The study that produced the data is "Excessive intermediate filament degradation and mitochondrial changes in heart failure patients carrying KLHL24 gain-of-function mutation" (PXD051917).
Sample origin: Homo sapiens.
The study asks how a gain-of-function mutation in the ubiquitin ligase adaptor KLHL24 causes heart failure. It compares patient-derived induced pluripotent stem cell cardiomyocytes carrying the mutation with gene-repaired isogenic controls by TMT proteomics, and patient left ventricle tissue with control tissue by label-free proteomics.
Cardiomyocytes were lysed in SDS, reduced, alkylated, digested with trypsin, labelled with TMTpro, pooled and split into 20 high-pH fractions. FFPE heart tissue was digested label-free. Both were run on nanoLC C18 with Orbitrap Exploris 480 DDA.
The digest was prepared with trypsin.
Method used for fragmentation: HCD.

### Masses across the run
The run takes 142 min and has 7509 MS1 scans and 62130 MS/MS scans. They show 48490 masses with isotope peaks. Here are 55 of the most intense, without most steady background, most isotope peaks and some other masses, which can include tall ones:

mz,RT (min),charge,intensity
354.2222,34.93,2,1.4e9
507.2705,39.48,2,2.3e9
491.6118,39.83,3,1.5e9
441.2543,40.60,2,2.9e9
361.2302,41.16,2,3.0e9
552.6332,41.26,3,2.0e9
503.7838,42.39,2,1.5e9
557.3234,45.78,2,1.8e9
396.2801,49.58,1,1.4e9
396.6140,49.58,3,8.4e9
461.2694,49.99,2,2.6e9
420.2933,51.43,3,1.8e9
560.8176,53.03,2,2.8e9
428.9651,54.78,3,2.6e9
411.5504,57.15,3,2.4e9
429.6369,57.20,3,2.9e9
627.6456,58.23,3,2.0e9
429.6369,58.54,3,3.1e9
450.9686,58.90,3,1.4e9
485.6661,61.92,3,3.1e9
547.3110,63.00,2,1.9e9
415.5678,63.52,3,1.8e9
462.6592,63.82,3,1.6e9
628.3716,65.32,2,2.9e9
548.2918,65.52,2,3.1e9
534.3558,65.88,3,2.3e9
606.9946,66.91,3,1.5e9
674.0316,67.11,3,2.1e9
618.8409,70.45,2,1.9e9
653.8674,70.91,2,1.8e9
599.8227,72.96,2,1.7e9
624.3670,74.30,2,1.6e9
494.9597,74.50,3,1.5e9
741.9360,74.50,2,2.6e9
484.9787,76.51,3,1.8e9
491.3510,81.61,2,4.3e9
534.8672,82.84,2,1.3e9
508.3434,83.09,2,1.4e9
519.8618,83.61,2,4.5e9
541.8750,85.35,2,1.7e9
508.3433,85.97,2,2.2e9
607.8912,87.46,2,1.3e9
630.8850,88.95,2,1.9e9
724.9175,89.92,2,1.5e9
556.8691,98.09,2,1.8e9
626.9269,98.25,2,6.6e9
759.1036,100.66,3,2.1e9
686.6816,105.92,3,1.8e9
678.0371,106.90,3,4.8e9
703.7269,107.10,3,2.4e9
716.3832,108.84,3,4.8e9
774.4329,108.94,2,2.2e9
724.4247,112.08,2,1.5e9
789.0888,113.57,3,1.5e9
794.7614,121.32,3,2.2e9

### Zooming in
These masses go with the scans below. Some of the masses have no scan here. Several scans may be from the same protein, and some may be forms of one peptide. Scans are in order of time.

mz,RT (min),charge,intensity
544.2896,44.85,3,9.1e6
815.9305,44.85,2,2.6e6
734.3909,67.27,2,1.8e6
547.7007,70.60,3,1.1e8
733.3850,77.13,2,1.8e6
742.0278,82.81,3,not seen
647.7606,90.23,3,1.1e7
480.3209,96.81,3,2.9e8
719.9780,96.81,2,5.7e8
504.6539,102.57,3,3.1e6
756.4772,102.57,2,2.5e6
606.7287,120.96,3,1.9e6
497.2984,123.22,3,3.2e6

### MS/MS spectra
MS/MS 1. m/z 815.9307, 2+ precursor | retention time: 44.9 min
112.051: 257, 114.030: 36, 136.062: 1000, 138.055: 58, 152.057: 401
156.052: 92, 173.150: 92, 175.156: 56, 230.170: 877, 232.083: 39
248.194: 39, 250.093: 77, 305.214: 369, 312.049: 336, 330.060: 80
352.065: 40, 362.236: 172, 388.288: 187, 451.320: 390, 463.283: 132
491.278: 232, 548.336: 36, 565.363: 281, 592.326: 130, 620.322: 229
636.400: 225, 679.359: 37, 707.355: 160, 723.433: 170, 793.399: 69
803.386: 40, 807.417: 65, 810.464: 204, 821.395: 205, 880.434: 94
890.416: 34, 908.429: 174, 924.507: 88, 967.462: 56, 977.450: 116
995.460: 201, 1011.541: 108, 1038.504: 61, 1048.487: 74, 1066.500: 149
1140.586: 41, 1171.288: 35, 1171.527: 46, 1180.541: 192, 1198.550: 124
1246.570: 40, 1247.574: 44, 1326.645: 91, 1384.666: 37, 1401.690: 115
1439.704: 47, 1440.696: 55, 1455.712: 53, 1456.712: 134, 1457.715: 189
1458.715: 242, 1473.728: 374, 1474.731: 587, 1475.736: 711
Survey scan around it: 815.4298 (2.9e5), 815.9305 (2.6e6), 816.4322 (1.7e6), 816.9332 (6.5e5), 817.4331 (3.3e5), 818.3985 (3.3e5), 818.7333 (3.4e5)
Rank 1: [TMTpro]-GEESNSSANK[TMTpro]
Reliability: 99%
Ion assignments: {"451.320": "y1", "565.363": "y2", "636.400": "y3", "723.433": "y4", "810.464": "y5", "924.507": "y6", "1011.541": "y7", "1140.586": "y8", "362.236": "b1", "491.278": "b2", "620.322": "b3", "707.355": "b4", "821.395": "b5", "908.429": "b6", "995.460": "b7", "1066.500": "b8", "1180.541": "b9", "548.336": "y2-NH3", "803.386": "b5-H2O", "890.416": "b6-H2O", "977.450": "b7-H2O", "1048.487": "b8-H2O", "463.283": "a2", "592.326": "a3", "679.359": "a4", "793.399": "a5", "880.434": "a6", "967.462": "a7", "1038.504": "a8", "807.417": "precursor-NH3²⁺", "305.214": "cleaved tag"}

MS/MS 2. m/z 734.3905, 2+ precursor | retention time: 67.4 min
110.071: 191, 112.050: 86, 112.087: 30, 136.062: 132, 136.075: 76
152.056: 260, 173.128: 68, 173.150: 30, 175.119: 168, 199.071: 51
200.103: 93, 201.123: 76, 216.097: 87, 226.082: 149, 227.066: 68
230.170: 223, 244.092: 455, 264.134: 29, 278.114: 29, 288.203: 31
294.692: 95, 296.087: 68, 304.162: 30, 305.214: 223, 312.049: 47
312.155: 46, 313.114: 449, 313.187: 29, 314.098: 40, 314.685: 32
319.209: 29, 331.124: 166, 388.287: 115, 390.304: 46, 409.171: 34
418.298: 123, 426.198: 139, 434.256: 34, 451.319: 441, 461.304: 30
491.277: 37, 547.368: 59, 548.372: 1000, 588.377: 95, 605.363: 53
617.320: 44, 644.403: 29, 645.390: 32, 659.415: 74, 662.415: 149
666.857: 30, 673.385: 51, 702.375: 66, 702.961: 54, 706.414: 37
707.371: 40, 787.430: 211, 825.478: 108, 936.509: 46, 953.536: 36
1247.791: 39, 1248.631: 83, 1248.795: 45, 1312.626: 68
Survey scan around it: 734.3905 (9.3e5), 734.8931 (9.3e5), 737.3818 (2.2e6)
Rank 1: NESLAQYNPK[TMTpro]
Reliability: 99%
Ion assignments: {"451.319": "y1", "548.372": "y2", "662.415": "y3", "825.478": "y4", "953.536": "y5", "244.092": "b2", "331.124": "b3", "644.403": "y3-H2O", "645.390": "y3-NH3", "936.509": "y5-NH3", "226.082": "b2-H2O", "227.066": "b2-NH3", "313.114": "b3-H2O", "314.098": "b3-NH3", "426.198": "b4-H2O", "216.097": "a2", "173.128": "int SL-CO", "200.103": "int AQ", "201.123": "int SL", "278.114": "int YN", "313.187": "int LAQ", "136.075": "immonium Y", "305.214": "cleaved tag"}

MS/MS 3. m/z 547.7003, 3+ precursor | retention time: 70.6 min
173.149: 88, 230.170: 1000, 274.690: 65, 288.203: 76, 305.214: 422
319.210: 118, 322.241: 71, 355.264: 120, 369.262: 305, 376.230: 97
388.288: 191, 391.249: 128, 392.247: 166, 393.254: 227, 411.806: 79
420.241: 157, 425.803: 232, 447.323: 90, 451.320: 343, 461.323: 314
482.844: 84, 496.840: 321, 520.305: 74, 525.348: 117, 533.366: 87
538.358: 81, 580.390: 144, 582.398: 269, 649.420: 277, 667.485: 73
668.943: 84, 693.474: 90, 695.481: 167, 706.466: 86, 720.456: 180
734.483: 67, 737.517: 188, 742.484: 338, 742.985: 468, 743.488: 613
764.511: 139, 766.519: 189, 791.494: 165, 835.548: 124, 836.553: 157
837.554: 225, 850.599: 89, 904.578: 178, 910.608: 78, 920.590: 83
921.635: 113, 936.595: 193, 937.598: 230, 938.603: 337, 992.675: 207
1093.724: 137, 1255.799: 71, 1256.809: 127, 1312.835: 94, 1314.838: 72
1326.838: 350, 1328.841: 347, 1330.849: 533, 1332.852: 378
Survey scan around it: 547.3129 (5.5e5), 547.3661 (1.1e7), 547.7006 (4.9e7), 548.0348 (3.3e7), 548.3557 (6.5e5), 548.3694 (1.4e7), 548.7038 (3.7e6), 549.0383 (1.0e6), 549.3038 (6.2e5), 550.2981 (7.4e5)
Rank 1: [TMTpro]-K[TMTpro]LAATPK[TMTpro]
Reliability: 99%
Ion assignments: {"451.320": "y1", "274.690": "y2²⁺", "649.420": "y3", "720.456": "y4", "791.494": "y5", "904.578": "y6", "737.517": "b1", "369.262": "b1²⁺", "850.599": "b2", "425.803": "b2²⁺", "921.635": "b3", "461.323": "b3²⁺", "992.675": "b4", "496.840": "b4²⁺", "1093.724": "b5", "538.358": "b5-H2O²⁺", "305.214": "cleaved tag"}

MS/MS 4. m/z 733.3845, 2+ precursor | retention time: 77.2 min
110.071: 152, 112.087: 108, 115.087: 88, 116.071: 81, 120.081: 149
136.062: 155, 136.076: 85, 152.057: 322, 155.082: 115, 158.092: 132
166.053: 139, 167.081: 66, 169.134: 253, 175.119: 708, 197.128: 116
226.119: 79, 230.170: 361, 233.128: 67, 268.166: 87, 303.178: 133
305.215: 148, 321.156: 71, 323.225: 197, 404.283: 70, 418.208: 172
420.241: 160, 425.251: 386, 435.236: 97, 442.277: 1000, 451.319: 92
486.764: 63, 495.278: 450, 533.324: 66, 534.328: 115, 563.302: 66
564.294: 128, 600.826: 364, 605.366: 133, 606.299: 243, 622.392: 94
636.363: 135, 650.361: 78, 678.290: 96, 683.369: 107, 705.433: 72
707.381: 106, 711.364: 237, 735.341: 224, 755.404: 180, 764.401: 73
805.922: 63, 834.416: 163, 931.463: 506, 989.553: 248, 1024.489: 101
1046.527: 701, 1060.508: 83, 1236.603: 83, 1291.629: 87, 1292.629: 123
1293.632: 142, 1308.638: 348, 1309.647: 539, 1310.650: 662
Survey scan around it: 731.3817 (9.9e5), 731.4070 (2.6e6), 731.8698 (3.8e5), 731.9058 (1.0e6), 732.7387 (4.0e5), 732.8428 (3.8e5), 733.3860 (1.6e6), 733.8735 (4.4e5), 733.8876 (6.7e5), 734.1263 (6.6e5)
Rank 1: [TMTpro]-DGSFPSEPGLR
Reliability: 99%
Ion assignments: {"175.119": "y1", "442.277": "y4", "755.404": "y7", "1046.527": "y10", "420.241": "b1", "564.294": "b3", "711.364": "b4", "1024.489": "b7", "158.092": "y1-NH3", "425.251": "y4-NH3", "683.369": "a4", "268.166": "int PGL", "112.087": "immonium R-NH3", "120.081": "immonium F", "305.215": "cleaved tag"}

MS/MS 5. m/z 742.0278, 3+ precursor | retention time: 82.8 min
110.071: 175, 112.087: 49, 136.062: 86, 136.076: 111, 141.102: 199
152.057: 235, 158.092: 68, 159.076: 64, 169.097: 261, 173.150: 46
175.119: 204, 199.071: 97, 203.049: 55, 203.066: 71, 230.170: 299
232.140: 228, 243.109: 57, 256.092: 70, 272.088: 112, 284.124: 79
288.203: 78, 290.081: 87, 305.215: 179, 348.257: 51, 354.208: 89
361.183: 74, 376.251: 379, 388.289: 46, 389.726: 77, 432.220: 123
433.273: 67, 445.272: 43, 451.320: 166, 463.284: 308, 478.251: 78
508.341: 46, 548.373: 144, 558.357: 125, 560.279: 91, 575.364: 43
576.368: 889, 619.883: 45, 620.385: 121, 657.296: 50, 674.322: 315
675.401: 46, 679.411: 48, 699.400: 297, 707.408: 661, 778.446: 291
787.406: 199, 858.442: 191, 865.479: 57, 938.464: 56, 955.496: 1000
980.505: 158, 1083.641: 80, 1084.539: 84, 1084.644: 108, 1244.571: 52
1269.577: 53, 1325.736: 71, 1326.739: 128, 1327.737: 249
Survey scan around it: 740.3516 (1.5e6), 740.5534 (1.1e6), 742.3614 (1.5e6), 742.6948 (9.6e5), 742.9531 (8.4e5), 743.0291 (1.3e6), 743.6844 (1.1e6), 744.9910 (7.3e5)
Rank 1: [TMTpro]-ASIMASDC[Carbamidomethyl]EPALNQAEGR
Reliability: 99%
Ion assignments: {"175.119": "y1", "232.140": "y2", "361.183": "y3", "432.220": "y4", "560.279": "y5", "674.322": "y6", "787.406": "y7", "858.442": "y8", "955.496": "y9", "478.251": "y9²⁺", "1084.539": "y10", "1244.571": "y11", "376.251": "b1", "463.284": "b2", "576.368": "b3", "707.408": "b4", "778.446": "b5", "865.479": "b6", "980.505": "b7", "1269.577": "b9", "158.092": "y1-NH3", "657.296": "y6-NH3", "938.464": "y9-NH3", "445.272": "b2-H2O", "558.357": "b3-H2O", "348.257": "a1", "548.373": "a3", "679.411": "a4", "141.102": "int PA-CO", "159.076": "int AS", "169.097": "int PA", "203.066": "int SD", "243.109": "int NQ", "290.081": "int C[Carbamidomethyl]E", "112.087": "immonium R-NH3", "305.215": "cleaved tag"}

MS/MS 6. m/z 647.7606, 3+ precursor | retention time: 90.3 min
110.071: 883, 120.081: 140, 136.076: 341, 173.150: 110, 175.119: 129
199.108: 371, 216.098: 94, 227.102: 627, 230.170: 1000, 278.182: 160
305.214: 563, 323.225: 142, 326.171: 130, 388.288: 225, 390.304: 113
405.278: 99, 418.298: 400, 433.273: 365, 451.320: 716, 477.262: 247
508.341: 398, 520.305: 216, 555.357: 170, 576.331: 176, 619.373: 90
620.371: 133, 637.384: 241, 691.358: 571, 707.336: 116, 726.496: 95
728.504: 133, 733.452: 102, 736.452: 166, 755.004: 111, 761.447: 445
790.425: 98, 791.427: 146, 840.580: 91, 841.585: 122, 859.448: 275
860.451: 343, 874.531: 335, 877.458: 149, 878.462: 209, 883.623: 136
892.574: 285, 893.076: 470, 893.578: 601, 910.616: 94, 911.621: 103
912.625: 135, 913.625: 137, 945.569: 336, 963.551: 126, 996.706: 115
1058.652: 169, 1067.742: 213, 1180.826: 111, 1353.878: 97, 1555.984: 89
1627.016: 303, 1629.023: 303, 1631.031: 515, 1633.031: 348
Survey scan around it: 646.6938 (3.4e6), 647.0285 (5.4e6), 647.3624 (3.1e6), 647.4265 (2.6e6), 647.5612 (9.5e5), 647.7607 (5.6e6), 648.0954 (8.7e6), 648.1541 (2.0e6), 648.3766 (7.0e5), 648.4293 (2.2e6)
Rank 1: [TMTpro]-QSQLLALK[TMTpro]K[TMTpro]
Reliability: 99%
Ion assignments: {"451.320": "y1", "883.623": "y2", "996.706": "y3", "1067.742": "y4", "1180.826": "y5", "755.004": "y8²⁺", "433.273": "b1", "520.305": "b2", "761.447": "b4", "874.531": "b5", "945.569": "b6", "1058.652": "b7", "405.278": "a1", "620.371": "a3", "733.452": "a4", "305.214": "cleaved tag"}
Probably co-isolated: [TMTpro]-GDVDVSVPEVEGK[TMTpro] (3+), giving b2 477.262, y2 508.341, b3 576.331, y3 637.384, b4 691.358, y4 736.452, b5 790.425, b6 877.458

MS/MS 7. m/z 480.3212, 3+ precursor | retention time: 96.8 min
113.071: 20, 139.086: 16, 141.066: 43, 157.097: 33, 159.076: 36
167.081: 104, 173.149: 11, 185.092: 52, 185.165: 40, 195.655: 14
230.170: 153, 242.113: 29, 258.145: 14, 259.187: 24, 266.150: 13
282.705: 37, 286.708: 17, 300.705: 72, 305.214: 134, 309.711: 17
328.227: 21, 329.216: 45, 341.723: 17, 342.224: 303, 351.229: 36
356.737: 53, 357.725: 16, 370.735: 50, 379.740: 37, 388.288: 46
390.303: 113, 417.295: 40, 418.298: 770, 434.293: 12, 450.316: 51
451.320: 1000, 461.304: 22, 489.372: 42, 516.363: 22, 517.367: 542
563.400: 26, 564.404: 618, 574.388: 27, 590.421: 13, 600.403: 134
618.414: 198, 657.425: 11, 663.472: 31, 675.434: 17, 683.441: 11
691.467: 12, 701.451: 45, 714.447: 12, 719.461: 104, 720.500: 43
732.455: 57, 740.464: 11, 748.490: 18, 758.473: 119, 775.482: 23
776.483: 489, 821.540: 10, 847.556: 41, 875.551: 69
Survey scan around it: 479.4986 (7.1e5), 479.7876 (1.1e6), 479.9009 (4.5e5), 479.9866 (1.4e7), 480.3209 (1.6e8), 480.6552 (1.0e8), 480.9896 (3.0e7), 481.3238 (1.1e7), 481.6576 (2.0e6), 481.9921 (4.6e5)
Rank 1: [TMTpro]-LVTTGVLK[TMTpro]
Reliability: 99%
Ion assignments: {"451.320": "y1", "564.404": "y2", "282.705": "y2²⁺", "663.472": "y3", "720.500": "y4", "821.540": "y5", "418.298": "b1", "517.367": "b2", "618.414": "b3", "719.461": "b4", "776.483": "b5", "875.551": "b6", "434.293": "y1-NH3", "600.403": "b3-H2O", "701.451": "b4-H2O", "758.473": "b5-H2O", "390.303": "a1", "489.372": "a2", "590.421": "a3", "691.467": "a4", "748.490": "a5", "847.556": "a6", "141.066": "int TG-H2O", "157.097": "int GV", "159.076": "int TG", "258.145": "int TGV", "305.214": "cleaved tag"}

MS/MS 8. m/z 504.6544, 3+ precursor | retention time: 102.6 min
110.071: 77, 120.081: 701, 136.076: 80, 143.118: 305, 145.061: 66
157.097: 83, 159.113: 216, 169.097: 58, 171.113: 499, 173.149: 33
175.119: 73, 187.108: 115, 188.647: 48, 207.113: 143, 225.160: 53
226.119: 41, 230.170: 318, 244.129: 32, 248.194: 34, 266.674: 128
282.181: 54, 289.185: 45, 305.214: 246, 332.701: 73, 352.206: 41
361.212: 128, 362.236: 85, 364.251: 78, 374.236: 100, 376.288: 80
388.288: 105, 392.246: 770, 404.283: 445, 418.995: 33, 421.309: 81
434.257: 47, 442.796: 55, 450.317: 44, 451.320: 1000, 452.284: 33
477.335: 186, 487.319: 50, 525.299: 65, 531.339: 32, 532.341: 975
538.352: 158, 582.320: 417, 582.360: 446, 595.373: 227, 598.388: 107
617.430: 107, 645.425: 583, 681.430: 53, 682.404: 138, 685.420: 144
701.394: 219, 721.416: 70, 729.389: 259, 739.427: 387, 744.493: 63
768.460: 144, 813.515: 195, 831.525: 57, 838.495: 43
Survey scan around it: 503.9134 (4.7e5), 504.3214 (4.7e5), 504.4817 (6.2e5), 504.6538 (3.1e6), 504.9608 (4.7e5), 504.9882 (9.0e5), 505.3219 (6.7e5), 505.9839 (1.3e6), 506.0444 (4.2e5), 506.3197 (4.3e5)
Rank 1: [TMTpro]-VQLVSVMK[TMTpro]
Reliability: 99%
Ion assignments: {"451.320": "y1", "582.360": "y2", "681.430": "y3", "768.460": "y4", "404.283": "b1", "532.341": "b2", "645.425": "b3", "744.493": "b4", "831.525": "b5", "332.701": "y3-NH3²⁺", "813.515": "b5-H2O", "376.288": "a1", "617.430": "a3", "305.214": "cleaved tag"}

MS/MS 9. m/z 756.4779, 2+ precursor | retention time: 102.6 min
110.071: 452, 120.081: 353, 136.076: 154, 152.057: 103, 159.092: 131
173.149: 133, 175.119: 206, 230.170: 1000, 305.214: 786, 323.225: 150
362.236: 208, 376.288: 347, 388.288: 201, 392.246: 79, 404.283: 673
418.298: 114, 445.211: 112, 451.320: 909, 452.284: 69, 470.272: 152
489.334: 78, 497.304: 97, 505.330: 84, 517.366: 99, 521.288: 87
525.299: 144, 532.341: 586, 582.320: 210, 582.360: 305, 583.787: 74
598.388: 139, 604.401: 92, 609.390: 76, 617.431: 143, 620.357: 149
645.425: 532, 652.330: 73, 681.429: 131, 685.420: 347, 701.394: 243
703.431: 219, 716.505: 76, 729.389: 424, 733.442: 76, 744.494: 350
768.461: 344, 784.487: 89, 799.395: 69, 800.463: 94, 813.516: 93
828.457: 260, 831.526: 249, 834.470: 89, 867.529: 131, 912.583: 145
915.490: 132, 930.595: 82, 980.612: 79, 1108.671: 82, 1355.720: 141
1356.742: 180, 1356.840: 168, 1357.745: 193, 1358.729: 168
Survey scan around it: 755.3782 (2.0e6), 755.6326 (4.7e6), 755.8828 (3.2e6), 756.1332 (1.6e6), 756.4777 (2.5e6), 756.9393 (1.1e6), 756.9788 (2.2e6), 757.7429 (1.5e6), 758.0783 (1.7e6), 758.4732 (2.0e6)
The same neutral mass as scan 8, in a different charge state and at about the same time. Recurring here: that scan's b2, b3, b4, b5, y1, y2, y3 and y4.
Rank 1: [TMTpro]-VQLVSVMK[TMTpro]
Reliability: 99%
Ion assignments: {"451.320": "y1", "582.360": "y2", "681.429": "y3", "768.461": "y4", "867.529": "y5", "980.612": "y6", "1108.671": "y7", "404.283": "b1", "532.341": "b2", "645.425": "b3", "744.494": "b4", "831.526": "b5", "930.595": "b6", "813.516": "b5-H2O", "912.583": "b6-H2O", "376.288": "a1", "617.431": "a3", "305.214": "cleaved tag"}
Probably co-isolated: [TMTpro]-GYGFVSFK[TMTpro] (2+), giving b2 525.299, b3 582.320, y2 598.388, y3 685.420, b4 729.389, y4 784.487, b5 828.457, b6 915.490

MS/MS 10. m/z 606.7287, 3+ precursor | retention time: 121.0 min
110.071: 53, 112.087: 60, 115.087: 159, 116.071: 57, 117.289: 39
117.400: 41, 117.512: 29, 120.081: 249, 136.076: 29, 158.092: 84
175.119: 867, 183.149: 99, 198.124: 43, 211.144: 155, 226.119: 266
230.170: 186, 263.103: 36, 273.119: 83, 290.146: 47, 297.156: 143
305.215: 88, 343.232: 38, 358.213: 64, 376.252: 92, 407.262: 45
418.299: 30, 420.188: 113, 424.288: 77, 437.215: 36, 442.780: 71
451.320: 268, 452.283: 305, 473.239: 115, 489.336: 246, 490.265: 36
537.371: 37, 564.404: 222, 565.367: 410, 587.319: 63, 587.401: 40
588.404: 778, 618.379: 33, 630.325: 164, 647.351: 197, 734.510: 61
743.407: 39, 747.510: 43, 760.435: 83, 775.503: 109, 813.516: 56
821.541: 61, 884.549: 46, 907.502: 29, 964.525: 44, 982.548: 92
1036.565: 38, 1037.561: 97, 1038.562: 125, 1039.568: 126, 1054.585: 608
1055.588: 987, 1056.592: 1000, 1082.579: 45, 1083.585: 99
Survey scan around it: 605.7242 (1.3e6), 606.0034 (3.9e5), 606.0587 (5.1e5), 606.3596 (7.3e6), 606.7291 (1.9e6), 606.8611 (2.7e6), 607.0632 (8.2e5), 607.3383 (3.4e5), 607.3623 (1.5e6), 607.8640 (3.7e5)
Rank 1: [TMTpro]-AIVPQALSGIIK[TMTpro]
Reliability: 99%
Ion assignments: {"451.320": "y1", "564.404": "y2", "734.510": "y4", "821.541": "y5", "376.252": "b1", "489.336": "b2", "588.404": "b3", "813.516": "b5", "884.549": "b6", "305.215": "cleaved tag"}
Probably co-isolated: [TMTpro]-FLPLFDR (2+), giving y1 175.119, y2 290.146, y3 437.215, b2 565.367, y5 647.351, y6 760.435, b4 775.503

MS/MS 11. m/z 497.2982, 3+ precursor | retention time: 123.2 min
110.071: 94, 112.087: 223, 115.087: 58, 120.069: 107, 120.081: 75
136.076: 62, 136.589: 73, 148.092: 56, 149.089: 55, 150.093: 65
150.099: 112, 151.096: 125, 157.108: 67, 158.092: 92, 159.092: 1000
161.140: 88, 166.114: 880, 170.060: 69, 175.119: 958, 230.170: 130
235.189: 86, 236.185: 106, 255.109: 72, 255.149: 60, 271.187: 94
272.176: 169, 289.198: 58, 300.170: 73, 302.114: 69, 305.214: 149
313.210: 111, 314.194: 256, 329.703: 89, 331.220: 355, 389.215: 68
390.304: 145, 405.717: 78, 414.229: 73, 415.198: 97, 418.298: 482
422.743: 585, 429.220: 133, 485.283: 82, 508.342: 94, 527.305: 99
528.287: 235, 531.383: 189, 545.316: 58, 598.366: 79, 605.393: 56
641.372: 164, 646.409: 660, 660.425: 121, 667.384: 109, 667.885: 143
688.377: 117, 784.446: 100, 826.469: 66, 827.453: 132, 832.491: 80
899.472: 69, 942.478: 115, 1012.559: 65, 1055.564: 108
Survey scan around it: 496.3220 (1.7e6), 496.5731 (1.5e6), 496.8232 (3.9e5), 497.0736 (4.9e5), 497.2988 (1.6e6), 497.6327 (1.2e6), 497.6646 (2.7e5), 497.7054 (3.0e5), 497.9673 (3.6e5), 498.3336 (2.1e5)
Rank 1: [TMTpro]-LLDWLVDRR
Reliability: 99%
Ion assignments: {"175.119": "y1", "331.220": "y2", "166.114": "y2²⁺", "545.316": "y4", "329.703": "y5²⁺", "422.743": "y6²⁺", "418.298": "b1", "531.383": "b2", "646.409": "b3", "832.491": "b4", "157.108": "y1-H2O", "158.092": "y1-NH3", "313.210": "y2-H2O", "314.194": "y2-NH3", "429.220": "y3-NH3", "527.305": "y4-H2O", "528.287": "y4-NH3", "641.372": "y5-NH3", "826.469": "y6-H2O", "827.453": "y6-NH3", "414.229": "y6-NH3²⁺", "942.478": "y7-NH3", "1055.564": "y8-NH3", "390.304": "a1", "272.176": "int WL-CO", "300.170": "int WL", "302.114": "int DW", "415.198": "int LDW", "112.087": "immonium R-NH3", "159.092": "immonium W", "305.214": "cleaved tag"}

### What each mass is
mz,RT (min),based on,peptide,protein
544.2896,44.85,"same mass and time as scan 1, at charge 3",[TMTpro]-GEESNSSANK[TMTpro],NAPA (or a close relative)
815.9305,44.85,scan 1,[TMTpro]-GEESNSSANK[TMTpro],NAPA (or a close relative)
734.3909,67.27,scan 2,NESLAQYNPK[TMTpro],PIK3R1
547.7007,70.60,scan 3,[TMTpro]-K[TMTpro]LAATPK[TMTpro],H1-0
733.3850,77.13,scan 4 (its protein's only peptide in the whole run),[TMTpro]-DGSFPSEPGLR,CDC42EP1 (rests on one peptide)
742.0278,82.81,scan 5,[TMTpro]-ASIMASDC[Carbamidomethyl]EPALNQAEGR,NCDN
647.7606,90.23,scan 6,[TMTpro]-QSQLLALK[TMTpro]K[TMTpro],CDK5RAP3
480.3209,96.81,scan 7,[TMTpro]-LVTTGVLK[TMTpro],H1-0
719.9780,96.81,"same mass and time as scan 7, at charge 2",[TMTpro]-LVTTGVLK[TMTpro],H1-0
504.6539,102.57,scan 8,[TMTpro]-VQLVSVMK[TMTpro],NCDN
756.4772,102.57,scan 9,[TMTpro]-VQLVSVMK[TMTpro],NCDN
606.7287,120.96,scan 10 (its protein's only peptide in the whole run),[TMTpro]-AIVPQALSGIIK[TMTpro],KDM2A (rests on one peptide)
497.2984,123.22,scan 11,[TMTpro]-LLDWLVDRR,CDK5RAP3

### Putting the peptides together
- Scans 3 and 7: 2 peptides of Histone H1.0 (H1-0, P07305). These scans cover residues 75-82 and 149-155 of its 194 residues.
- Scans 5, 8 and 9: 2 peptides of Neurochondrin (NCDN, Q9UBB6). These scans cover residues 15-32 and 362-369 of its 729 residues.
- Scans 6 and 11: 2 peptides of CDK5 regulatory subunit-associated protein 3 (CDK5RAP3, Q96JB5). These scans cover residues 16-24 and 443-451 of its 506 residues.